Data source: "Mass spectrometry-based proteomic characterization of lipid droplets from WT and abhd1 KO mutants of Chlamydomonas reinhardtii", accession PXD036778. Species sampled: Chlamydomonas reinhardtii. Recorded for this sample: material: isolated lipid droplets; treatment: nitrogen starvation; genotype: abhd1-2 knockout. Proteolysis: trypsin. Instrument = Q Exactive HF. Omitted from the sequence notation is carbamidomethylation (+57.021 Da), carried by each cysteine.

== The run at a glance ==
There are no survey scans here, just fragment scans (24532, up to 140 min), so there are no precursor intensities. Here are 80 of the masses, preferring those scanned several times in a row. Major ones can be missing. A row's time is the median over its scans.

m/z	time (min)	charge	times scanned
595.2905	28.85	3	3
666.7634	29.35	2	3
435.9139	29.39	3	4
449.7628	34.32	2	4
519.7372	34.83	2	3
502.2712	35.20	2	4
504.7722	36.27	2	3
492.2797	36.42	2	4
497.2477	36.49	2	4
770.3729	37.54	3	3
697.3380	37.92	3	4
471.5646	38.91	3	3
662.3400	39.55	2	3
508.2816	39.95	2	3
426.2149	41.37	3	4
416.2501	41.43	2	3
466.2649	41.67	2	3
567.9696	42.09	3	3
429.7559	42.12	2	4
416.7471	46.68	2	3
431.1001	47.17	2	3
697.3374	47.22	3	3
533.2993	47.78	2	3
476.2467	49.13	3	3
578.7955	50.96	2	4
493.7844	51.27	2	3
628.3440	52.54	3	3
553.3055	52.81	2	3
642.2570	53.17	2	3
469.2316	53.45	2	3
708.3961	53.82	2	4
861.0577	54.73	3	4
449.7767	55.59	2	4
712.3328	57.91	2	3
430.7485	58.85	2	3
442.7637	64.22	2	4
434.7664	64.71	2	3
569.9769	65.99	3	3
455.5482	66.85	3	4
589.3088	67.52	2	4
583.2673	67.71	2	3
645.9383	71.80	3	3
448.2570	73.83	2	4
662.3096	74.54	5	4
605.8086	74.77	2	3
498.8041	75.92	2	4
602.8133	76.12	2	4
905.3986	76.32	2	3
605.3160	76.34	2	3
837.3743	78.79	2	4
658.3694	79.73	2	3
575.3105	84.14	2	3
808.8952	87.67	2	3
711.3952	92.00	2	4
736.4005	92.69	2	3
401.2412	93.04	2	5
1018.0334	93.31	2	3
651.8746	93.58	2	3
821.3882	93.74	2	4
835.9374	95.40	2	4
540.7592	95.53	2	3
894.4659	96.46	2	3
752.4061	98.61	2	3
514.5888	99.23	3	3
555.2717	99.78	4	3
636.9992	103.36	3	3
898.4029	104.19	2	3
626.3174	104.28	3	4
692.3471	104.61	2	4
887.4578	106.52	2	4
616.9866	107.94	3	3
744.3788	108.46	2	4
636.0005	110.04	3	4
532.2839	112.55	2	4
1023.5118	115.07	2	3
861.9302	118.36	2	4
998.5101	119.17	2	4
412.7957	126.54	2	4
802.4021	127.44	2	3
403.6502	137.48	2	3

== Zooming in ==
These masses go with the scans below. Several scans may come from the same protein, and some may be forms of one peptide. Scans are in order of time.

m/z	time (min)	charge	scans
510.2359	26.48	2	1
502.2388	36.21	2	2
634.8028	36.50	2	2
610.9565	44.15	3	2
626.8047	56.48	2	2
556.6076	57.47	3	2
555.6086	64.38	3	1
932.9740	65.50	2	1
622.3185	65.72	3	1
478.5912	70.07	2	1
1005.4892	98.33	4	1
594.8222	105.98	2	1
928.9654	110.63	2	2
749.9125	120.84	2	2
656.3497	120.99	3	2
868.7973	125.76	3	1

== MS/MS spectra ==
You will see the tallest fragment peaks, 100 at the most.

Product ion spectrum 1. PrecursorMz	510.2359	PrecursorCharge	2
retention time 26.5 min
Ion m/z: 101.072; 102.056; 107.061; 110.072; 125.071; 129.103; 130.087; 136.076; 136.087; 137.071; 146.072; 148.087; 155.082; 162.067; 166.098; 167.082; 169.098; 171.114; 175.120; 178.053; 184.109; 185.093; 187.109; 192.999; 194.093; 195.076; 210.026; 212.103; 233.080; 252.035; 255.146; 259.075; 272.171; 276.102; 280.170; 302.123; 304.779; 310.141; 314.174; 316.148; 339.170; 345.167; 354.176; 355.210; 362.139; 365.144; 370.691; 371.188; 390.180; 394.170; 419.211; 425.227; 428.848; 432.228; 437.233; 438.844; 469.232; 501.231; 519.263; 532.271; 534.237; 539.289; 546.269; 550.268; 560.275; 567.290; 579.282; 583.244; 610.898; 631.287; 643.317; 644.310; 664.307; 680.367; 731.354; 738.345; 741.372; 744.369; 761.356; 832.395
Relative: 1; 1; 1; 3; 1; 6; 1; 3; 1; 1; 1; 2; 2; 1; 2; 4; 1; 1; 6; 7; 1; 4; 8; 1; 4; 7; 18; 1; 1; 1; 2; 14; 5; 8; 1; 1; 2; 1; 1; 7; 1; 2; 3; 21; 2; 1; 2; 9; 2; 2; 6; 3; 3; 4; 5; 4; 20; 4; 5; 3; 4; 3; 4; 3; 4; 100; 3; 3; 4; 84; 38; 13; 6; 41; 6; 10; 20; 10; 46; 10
Potential peptides:
* QM(ox)IPDM(ox)PR: near certain
Ion assignments: y5-CH4SO 567.290; y5 631.287; y3-CH4SO 355.210; b2-NH3 259.075; y6 744.369; b2 276.102; y5++ 316.148; y1 175.120; y3 419.211; y2 272.171; y4 534.237; parent-H2O++ 501.231; y2-NH3 255.146; a1 101.072; b2-CH4SO 212.103

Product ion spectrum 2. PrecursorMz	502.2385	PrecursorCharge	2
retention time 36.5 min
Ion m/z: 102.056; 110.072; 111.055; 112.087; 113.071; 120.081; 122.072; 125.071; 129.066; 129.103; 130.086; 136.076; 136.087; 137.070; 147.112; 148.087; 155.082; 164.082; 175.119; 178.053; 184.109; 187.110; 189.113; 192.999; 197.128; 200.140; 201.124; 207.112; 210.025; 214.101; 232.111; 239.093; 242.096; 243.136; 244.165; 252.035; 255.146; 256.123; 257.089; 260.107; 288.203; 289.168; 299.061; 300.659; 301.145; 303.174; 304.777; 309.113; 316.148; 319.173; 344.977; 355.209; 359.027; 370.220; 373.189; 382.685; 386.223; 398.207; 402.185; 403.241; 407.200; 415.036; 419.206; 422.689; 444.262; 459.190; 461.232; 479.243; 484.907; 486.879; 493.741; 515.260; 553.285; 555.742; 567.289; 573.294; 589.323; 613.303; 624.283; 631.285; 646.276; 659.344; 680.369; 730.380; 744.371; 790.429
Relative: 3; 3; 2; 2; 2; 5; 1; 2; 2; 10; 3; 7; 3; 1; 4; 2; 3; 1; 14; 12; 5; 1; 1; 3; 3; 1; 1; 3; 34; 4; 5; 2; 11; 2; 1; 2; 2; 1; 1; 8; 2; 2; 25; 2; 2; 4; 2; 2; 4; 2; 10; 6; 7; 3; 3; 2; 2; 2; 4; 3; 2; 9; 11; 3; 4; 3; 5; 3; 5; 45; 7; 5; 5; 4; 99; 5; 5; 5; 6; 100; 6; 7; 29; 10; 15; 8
Relative to scan 1, the neutral mass is about 15.99 Da lighter. The peaks in common include scan 1's y1, y3, y5, y5++ and y6. Moved by the same mass: that scan's b2 to 260.107.
Potential peptides:
* QMIPDM(ox)PR: very likely
Ion assignments: y5 631.285; y5-CH4SO 567.289; y6-CH4SO 680.369; y6 744.371; y1 175.119; y3 419.206; b2-H2O 242.096; b2 260.107; y3-CH4SO 355.209; a2 232.111; y3-NH3 402.185; y5++ 316.148; b3 373.189; y2-NH3 255.146; Imm-R-NH3 112.087

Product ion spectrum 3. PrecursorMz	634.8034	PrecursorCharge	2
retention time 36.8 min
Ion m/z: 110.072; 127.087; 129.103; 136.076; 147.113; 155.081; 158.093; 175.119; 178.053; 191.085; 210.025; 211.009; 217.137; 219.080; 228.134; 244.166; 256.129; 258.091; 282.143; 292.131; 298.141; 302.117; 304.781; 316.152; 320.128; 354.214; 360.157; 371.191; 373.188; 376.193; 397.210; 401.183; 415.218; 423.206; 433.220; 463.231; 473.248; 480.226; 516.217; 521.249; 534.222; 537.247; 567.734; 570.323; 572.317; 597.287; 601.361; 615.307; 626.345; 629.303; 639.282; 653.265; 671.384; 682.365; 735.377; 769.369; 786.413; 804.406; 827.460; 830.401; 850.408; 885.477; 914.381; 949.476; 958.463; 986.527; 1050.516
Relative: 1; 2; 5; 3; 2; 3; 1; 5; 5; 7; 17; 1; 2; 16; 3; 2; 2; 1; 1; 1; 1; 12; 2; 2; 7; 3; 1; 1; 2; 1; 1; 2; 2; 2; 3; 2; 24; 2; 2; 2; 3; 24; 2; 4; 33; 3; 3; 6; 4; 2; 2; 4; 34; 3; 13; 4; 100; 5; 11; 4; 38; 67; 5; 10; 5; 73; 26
Potential peptides:
* M(ox)ATVDVVGSAM(ox)R: near certain
Ion assignments: y8-CH4SO 786.413; y10-CH4SO 986.527; y9-CH4SO 885.477; y8 850.408; y7-CH4SO 671.384; y6-CH4SO 572.317; y10 1050.516; y5-CH4SO 473.248; y5 537.247; b2 219.080; y7 735.377; b3-H2O 302.117; y9 949.476; a2 191.085; b3 320.128; y1 175.119; b5 534.222; b2-CH4SO 155.081; b5-H2O 516.217; y4 480.226; b3-CH4SO 256.129; int(TVDV) 415.218; b4-H2O 401.183; int(TVD) 316.152; int(TVD-H2O) 298.141; int(DVVG) 371.191; y1-NH3 158.093; a3 292.131

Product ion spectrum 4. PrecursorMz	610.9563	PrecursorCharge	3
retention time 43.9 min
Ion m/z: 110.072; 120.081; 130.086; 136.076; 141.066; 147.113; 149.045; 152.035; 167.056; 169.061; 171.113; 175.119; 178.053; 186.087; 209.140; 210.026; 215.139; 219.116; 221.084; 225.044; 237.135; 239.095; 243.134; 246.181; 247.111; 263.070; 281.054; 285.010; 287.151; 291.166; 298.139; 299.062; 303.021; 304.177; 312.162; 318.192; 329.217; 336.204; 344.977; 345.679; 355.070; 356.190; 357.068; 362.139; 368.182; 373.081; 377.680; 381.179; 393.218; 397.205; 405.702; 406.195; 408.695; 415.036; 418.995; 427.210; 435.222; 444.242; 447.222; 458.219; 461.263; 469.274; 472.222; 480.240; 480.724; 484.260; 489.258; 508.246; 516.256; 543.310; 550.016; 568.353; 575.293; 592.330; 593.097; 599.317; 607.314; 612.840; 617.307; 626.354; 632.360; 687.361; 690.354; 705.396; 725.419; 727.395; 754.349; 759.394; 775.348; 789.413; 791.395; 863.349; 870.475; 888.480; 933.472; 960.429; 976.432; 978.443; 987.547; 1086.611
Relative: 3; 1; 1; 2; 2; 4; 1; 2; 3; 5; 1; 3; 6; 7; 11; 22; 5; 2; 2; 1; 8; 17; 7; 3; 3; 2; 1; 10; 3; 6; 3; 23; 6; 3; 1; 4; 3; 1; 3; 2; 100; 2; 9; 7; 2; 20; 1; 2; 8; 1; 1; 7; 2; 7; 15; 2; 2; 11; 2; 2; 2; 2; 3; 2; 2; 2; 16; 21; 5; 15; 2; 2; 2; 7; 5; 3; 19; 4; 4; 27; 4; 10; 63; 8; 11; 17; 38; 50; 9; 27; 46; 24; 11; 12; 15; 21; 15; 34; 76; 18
Potential peptides:
* GQFRPTM(ox)GSVM(diox)VDMVK: long shot
* GQFRPTM(ox)GSVMVDM(diox)VK: long shot
Ion assignments (first sequence): y6 754.349; b9 978.443; b9-H2O 960.429; b4 489.258; b6 687.361; b2 186.087; b2-NH3 169.061; y1 147.113; y2 246.181; b9-H2O++ 480.724; y7++ 427.210; a4 461.263; b7-H2O++ 408.695; y1-NH3 130.086; Imm-F 120.081; y6++ 377.680

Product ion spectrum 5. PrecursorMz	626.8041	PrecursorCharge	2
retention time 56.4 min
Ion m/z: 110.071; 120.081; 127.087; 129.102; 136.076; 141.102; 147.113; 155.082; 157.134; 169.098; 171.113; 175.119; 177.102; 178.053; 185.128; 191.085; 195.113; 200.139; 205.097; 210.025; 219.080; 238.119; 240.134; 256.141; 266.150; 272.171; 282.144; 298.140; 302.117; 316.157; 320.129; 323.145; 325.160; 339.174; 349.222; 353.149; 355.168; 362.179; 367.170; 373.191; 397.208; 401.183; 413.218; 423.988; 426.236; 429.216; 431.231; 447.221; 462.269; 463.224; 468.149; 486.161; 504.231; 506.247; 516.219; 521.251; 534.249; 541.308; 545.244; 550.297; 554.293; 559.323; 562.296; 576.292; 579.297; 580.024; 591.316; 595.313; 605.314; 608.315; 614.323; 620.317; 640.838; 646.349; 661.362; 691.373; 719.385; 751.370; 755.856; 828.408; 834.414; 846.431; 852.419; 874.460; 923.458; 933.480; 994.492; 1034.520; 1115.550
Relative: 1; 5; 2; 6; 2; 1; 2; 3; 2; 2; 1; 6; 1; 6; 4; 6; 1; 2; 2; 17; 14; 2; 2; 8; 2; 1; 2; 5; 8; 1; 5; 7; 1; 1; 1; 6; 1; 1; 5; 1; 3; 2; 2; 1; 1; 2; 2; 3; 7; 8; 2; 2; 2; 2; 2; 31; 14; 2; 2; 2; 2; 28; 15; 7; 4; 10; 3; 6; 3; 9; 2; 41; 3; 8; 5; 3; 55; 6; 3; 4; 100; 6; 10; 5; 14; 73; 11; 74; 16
Against scan 3, this peptide measures about 16.00 Da lighter. Shared peaks include that scan's b2, b3 and y1. Moved by the same mass: that scan's y5 to 521.251, y7 to 719.385, y8 to 834.414, y9 to 933.480, y10 to 1034.520.
Potential peptides:
* M(ox)ATVDVVGSAMR: near certain
Ion assignments: y8 834.414; y10 1034.520; y9 933.480; y7 719.385; y6 620.317; y5 521.251; b2 219.080; b3-H2O 302.117; a2 191.085; y1 175.119; b3 320.129; b2-CH4SO 155.082; b4-H2O 401.183
Another precursor seems to contribute: ALAAATTAFQER, charge 2, m/z 625.33; its peaks: b2 185.128; y6 751.370; y7 852.419; y8 923.458; y9 994.492

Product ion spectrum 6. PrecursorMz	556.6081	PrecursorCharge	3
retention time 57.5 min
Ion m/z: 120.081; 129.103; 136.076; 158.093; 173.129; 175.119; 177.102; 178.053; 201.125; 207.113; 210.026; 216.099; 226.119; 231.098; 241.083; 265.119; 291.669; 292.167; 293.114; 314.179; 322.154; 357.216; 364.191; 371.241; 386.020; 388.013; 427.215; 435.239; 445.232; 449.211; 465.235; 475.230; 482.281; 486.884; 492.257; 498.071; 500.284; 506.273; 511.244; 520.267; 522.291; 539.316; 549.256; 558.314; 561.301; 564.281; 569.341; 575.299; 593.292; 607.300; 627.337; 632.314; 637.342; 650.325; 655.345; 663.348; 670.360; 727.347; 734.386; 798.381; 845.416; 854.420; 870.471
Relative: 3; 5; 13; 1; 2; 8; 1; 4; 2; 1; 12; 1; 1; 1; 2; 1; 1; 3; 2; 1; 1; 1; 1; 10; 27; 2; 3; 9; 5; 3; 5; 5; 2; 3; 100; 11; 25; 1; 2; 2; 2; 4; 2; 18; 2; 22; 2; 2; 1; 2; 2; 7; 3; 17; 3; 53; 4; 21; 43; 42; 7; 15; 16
Potential peptides:
* YKTVYSQAYELM(ox)R: near certain
Ion assignments: y5-CH4SO 663.348; y6-CH4SO 734.386; y6 798.381; y4-CH4SO 500.284; y4 564.281; y5 727.347; Imm-Y 136.076; y3-CH4SO 371.241; y3 435.239; y1 175.119; b5 655.345; b2 292.167; y2 322.154; y1-NH3 158.093

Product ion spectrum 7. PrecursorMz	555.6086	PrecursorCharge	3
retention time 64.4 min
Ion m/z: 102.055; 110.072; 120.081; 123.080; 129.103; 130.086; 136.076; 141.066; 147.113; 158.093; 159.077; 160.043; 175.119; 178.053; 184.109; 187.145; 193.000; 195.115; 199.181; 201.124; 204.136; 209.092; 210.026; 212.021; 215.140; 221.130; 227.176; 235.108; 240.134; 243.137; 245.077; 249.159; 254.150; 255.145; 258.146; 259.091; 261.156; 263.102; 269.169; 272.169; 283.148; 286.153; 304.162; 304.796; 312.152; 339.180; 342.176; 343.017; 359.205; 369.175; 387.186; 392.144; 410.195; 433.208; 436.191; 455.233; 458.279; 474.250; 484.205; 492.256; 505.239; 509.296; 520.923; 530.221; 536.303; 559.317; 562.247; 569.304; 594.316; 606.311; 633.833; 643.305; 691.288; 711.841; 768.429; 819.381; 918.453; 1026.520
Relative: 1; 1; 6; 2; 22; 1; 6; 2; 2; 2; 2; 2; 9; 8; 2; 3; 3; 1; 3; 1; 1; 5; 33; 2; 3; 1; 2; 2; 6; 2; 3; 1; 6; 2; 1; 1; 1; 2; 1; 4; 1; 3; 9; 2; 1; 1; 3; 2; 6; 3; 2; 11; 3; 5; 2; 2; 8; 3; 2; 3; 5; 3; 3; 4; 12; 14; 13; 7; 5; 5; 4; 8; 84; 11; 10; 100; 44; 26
Potential peptides:
* NKFDELVKEEEER: near certain
Ion assignments: y6 819.381; y5 691.288; y7 918.453; y4 562.247; y11++ 711.841; int(FDE) 392.144; y1 175.119; y2 304.162; int(KE-H2O) 240.134; Imm-F 120.081; b4 505.239; y3 433.208; y2-H2O 286.153; int(KEE-H2O) 369.175; y6++ 410.195; int(DE) 245.077; int(FD) 263.102; y1-NH3 158.093; int(KEE) 387.186; int(FD-CO) 235.108; Imm-E 102.055; int(EE) 259.091; int(KE) 258.146

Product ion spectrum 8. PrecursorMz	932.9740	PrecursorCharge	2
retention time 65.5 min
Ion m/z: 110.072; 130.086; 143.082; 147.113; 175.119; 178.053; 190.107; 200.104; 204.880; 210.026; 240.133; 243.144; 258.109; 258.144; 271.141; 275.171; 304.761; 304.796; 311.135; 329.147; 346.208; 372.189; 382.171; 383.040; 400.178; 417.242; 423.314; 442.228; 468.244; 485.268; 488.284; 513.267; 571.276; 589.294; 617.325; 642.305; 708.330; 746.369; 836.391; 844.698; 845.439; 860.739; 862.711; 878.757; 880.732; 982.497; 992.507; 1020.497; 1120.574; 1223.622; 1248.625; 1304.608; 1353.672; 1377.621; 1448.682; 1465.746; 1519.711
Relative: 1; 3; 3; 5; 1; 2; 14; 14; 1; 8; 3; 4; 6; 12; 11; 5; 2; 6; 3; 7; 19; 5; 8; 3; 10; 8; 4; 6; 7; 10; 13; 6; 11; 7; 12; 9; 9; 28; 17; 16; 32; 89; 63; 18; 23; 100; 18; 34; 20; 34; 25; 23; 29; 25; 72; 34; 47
Potential peptides:
* AAGAELEQLHVEEAAAQK: near certain
Ion assignments: y9 982.497; b14 1448.682; b15 1519.711; b10 1020.497; y13 1465.746; y11 1223.622; y8 845.439; y7 746.369; b12 1248.625; y3 346.208; b3 200.104; y5 488.284; y2-NH3 258.144; y6 617.325; b4 271.141; b5 400.178; a6 485.268; b7 642.305; y4 417.242; b5-H2O 382.171; int(AGAE) 329.147; b6 513.267; int(EQ) 258.109; a5 372.189; y2 275.171; y1 147.113; a4 243.144; b2 143.082; y1-NH3 130.086; Imm-H 110.072

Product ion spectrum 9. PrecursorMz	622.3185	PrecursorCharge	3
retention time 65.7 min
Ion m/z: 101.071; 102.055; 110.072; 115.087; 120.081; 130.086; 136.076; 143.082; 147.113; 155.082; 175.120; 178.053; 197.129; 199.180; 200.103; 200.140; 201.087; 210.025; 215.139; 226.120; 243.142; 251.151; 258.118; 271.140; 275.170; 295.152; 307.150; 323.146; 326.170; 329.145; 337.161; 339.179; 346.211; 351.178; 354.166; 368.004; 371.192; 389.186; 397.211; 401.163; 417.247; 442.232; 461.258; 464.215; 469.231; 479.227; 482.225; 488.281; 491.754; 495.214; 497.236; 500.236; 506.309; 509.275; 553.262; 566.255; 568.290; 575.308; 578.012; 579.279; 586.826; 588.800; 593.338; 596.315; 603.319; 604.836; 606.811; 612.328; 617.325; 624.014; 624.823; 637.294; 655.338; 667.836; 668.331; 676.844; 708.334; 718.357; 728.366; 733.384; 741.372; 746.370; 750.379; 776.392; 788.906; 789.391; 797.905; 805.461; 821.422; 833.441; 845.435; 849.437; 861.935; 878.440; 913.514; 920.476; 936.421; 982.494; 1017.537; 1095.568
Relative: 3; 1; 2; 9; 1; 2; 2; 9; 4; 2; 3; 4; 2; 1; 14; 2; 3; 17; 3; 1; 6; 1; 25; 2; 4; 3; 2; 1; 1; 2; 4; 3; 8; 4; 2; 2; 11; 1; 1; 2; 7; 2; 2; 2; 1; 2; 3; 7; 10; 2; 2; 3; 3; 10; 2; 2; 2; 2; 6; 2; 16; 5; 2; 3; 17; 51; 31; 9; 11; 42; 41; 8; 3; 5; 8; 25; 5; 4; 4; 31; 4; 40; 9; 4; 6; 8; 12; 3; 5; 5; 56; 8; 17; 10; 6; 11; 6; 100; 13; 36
The same neutral mass as scan 8, in a different charge state and at about the same time. Recurring here: that scan's y2, y3, y4, y5, y6, y7, y8 and y9.
Potential peptides:
* AAGAELEQLHVEEAAAQK: near certain
Ion assignments: y9 982.494; y8 845.435; b12++ 624.823; y7 746.370; y10 1095.568; y13++ 733.384; y12++ 676.844; y11-H2O++ 603.319; y16++ 861.935; b3 200.103; y14++ 797.905; int(LEQ) 371.192; y6 617.325; y9++ 491.754; y11++ 612.328; a2 115.087; b2 143.082; y12-NH3++ 668.331; y3 346.211; y14-NH3++ 789.391; y4 417.247; y5 488.281; y14-H2O++ 788.906; y15++ 833.441; y12-H2O++ 667.836; y2 275.170; y7-H2O 728.366; y1 147.113; int(ELEQ) 500.236; Imm-Q 101.071; int(AE) 201.087; b4 271.140; int(AGAE) 329.145; y1-NH3 130.086; Imm-H 110.072; Imm-E 102.055; int(LH) 251.151

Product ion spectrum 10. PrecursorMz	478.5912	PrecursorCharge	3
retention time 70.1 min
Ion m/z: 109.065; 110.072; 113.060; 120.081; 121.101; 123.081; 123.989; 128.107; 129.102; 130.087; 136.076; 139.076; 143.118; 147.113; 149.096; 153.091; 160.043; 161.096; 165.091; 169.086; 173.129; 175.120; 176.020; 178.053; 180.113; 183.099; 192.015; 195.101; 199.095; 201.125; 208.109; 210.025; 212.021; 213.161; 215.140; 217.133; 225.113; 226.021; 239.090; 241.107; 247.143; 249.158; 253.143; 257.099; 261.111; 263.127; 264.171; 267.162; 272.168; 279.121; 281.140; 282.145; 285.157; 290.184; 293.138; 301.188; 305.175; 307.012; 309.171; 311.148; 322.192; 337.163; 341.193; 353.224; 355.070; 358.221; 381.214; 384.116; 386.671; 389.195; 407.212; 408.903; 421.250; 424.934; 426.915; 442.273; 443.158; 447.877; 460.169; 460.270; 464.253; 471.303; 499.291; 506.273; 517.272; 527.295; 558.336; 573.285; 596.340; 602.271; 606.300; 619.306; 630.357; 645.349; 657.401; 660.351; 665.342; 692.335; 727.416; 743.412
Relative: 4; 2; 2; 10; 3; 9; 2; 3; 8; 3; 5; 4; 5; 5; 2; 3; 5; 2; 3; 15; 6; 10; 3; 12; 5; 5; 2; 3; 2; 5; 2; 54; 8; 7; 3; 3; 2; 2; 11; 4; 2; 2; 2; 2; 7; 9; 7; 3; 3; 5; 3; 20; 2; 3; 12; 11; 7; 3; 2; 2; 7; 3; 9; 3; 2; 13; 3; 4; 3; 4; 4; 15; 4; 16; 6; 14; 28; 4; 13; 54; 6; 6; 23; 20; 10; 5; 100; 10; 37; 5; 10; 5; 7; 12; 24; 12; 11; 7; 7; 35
Potential peptides:
* LGNLEAGKWYPGK isolated at M+1: long shot
Ion assignments: y12++ 660.351; y3 301.188; y1-H2O 129.102; y4 464.253; y1 147.113; a2 143.118; Imm-Y 136.076; y1-NH3 130.087; b4-NH3 381.214; b3 285.157

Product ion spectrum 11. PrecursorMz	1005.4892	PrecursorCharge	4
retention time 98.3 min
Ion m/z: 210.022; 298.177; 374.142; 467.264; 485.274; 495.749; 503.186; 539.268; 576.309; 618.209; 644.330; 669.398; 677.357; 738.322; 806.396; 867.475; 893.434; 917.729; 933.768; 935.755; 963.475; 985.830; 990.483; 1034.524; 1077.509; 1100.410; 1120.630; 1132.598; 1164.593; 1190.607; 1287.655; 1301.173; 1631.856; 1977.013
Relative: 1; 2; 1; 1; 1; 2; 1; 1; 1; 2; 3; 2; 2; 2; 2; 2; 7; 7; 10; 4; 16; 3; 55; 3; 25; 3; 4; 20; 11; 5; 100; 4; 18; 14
Potential peptides:
* SLVNALAPKPEPVEGEPEPM(ox)EEDGAGAPLSPSETSATAAR isolated at M+1: very likely
Ion assignments: y13 1287.655; y10 990.483; y11 1077.509; b16 1631.856; y9 893.434; y12 1190.607; b11 1120.630; y13++ 644.330; y7 677.357; y10++ 495.749; int(PLS) 298.177; b7 669.398; y8 806.396; int(PM(ox)EED) 618.209; b5 485.274; y6 576.309; y11++ 539.268; b5-H2O 467.264

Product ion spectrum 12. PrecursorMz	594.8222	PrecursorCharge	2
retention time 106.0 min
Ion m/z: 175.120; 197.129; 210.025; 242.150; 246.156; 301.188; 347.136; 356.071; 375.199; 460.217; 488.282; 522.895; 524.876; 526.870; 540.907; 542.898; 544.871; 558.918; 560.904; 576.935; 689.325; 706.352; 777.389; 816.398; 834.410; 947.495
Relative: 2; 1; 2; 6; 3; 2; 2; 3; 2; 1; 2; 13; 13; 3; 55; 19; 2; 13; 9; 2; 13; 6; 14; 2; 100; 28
Potential peptides:
* AGLLGAW(diox)IEAR: very likely
Ion assignments: y7 834.410; y8 947.495; y6 777.389; y5-NH3 689.325; y5 706.352; b3 242.150; y2 246.156; y7-H2O 816.398; int(GAW(diox)) 347.136; y4 488.282; y3 375.199; y1 175.120; int(LGAW(diox)) 460.217

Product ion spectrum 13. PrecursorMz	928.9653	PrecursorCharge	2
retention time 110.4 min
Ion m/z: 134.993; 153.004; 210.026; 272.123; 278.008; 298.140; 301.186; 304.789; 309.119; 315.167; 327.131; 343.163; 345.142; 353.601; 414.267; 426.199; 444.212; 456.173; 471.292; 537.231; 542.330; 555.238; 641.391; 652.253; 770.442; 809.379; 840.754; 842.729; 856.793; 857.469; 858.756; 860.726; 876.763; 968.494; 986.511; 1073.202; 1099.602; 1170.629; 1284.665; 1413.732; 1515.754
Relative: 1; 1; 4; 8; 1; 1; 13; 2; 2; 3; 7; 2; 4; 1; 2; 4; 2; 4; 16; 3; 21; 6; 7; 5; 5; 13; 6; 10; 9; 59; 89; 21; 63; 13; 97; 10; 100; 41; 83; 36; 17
Potential peptides:
* VGDATENALESEVAGLGPK: near certain
Ion assignments: y11 1099.602; y10 986.511; y13 1284.665; y9 857.469; y12 1170.629; y14 1413.732; y6 542.330; y5 471.292; y3 301.186; y10-H2O 968.494; b3 272.123; y7 641.391; int(TEN-H2O) 327.131; b6-H2O 555.238; y8 770.442; int(TEN) 345.142; b5-H2O 426.199; a4 315.167; b5 444.212; b4 343.163; y4 414.267

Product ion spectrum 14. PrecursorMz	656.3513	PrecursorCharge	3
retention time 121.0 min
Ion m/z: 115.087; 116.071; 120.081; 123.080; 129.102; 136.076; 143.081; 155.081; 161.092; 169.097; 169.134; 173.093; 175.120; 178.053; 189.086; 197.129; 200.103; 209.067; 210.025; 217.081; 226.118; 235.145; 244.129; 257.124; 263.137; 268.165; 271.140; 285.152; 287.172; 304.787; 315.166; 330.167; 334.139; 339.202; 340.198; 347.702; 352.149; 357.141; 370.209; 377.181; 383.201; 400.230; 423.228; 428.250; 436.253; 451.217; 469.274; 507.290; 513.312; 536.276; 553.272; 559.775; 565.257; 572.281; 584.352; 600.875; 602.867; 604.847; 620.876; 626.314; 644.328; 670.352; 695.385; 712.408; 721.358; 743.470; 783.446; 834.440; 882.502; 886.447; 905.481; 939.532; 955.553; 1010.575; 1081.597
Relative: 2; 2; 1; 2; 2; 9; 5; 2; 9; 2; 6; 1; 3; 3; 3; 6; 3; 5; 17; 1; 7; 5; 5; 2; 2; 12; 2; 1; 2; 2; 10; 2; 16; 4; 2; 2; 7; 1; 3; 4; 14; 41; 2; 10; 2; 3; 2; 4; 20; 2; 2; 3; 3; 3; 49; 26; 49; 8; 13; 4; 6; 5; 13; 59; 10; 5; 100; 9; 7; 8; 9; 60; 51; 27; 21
Potential peptides:
* ATAAISELEAAGVAQALPGAR: very likely
Ion assignments: y8 783.446; y10 939.532; y7 712.408; y6 584.352; y4 400.230; y11 1010.575; y12 1081.597; y5 513.312; y4-NH3 383.201; y7-NH3 695.385; int(LPG) 268.165; b5 428.250; b4 315.166; b9 886.447; y9 882.502; b3-H2O 226.118; b7 644.328; int(AA) 143.081; b3 244.129; b7-H2O 626.314; int(ALPG) 339.202; int(SE-CO) 189.086; int(AQ) 200.103; y1 175.120; int(VAQA) 370.209; int(AA-CO) 115.087; b2-H2O 155.081; a4 287.172; int(ISE) 330.167; int(AQA) 271.140; b2 173.093; int(SE) 217.081

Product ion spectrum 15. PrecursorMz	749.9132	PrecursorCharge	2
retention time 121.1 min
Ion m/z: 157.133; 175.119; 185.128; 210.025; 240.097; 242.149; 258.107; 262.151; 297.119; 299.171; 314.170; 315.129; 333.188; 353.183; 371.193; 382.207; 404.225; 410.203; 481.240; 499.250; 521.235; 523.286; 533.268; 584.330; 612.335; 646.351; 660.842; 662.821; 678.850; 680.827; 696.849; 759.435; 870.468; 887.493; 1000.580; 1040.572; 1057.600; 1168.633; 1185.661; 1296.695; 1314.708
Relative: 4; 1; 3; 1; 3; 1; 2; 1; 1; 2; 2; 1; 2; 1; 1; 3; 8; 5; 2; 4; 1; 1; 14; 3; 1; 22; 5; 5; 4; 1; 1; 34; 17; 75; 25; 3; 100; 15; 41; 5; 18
Potential peptides:
* ALEQGIQLLEAASR: near certain
Ion assignments: y10 1057.600; y8 887.493; y11 1185.661; y7 759.435; y9 1000.580; y6 646.351; y12 1314.708; y8-NH3 870.468; y11-NH3 1168.633; y5 533.268; y4 404.225; y12-H2O 1296.695; a2 157.133; b5 499.250; b2 185.128; y10-NH3 1040.572; y11-H2O++ 584.330; int(EQ-H2O) 240.097; b5-H2O 481.240; b3 314.170; int(QGI) 299.171; y3 333.188; int(EQ) 258.107; int(EQG-H2O) 297.119; int(IQ) 242.149; int(LEQ) 371.193; int(LEQ-H2O) 353.183; int(EQG) 315.129; b6 612.335; y1 175.119; y2 262.151

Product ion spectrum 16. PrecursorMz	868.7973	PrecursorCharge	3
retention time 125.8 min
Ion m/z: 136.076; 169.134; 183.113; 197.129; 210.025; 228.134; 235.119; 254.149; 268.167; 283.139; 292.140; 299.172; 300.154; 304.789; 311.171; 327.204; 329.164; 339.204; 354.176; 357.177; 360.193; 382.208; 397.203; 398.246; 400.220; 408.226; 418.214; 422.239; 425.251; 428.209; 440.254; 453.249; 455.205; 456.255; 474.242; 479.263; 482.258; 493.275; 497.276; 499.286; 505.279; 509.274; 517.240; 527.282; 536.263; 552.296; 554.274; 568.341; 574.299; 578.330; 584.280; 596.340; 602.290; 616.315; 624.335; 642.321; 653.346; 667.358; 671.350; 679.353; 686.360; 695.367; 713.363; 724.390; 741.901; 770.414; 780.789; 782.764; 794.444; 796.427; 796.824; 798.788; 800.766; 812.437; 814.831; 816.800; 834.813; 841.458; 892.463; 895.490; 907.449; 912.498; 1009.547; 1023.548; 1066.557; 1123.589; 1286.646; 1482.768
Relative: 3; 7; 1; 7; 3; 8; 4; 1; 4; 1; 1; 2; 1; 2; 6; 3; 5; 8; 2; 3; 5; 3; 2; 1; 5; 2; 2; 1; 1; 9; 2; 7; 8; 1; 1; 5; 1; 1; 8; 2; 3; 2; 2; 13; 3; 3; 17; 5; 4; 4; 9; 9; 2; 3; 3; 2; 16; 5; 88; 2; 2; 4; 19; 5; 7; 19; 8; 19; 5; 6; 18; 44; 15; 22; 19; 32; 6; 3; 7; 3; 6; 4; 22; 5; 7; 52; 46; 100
Potential peptides:
* GAVVEAPVAATGVPVYGGPAAVPHGYVV: near certain
Ion assignments: y15 1482.768; y6 671.350; y12 1123.589; y13 1286.646; y10 1009.547; y7 770.414; int(PHGYV) 554.274; b6 527.282; a7 596.340; int(PHGY) 455.205; b3 228.134; int(APVA) 339.204; int(PV-CO) 169.134; y11 1066.557; y15++ 741.901; int(PV) 197.129; b9 794.444; b12 1023.548; int(PVY) 360.193; y5 574.299; int(APV) 268.167; int(PH) 235.119; y9 912.498; b7 624.335; b4 327.204; y8 841.458; y10++ 505.279; Imm-Y 136.076; a6 499.286; b6-H2O 509.274; int(VEA) 300.154; int(GGPA) 283.139; int(PHG) 292.140; int(GVP) 254.149

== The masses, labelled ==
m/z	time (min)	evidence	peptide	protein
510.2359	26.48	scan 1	QM(ox)IPDM(ox)PR	SAM domain-containing protein (A0A2K3D937)
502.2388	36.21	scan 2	QMIPDM(ox)PR	SAM domain-containing protein (A0A2K3D937)
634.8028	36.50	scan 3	M(ox)ATVDVVGSAM(ox)R	SAM domain-containing protein (A0A2K3D937)
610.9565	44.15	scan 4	GQFRPTM(ox)GSVM(diox)VDMVK (only a guess)	SAM domain-containing protein (A0A2K3D937), if the peptide is right
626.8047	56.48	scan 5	M(ox)ATVDVVGSAMR	SAM domain-containing protein (A0A2K3D937)
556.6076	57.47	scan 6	YKTVYSQAYELM(ox)R	SAM domain-containing protein (A0A2K3D937)
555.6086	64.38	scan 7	NKFDELVKEEEER	SAM domain-containing protein (A0A2K3D937)
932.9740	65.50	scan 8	AAGAELEQLHVEEAAAQK	SAM domain-containing protein (A0A2K3D937)
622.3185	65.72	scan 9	AAGAELEQLHVEEAAAQK	SAM domain-containing protein (A0A2K3D937)
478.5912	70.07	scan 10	LGNLEAGKWYPGK isolated at M+1 (only a guess)	SAM domain-containing protein (A0A2K3D937), if the peptide is right
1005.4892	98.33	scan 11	SLVNALAPKPEPVEGEPEPM(ox)EEDGAGAPLSPSETSATAAR isolated at M+1	SAM domain-containing protein (A0A2K3D937)
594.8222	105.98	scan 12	AGLLGAW(diox)IEAR	SAM domain-containing protein (A0A2K3D937)
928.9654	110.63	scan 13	VGDATENALESEVAGLGPK	SAM domain-containing protein (A0A2K3D937)
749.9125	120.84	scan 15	ALEQGIQLLEAASR	SAM domain-containing protein (A0A2K3D937)
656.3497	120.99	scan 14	ATAAISELEAAGVAQALPGAR	SAM domain-containing protein (A0A2K3D937)
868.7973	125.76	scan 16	GAVVEAPVAATGVPVYGGPAAVPHGYVV	SAM domain-containing protein (A0A2K3D937)

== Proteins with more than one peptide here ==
- Scans 1, 2, 3, 5, 6, 7, 8, 9, 11, 12, 13, 14, 15 and 16: 11 peptides of SAM domain-containing protein (CHLRE_10g419950v5, A0A2K3D937). These scans cover residues 67-106, 195-215, 230-242, 286-303, 335-353, 360-372, 377-402, 444-451, 536-546 and 549-576 of its 576 residues. Scans 4 and 10 may belong here too.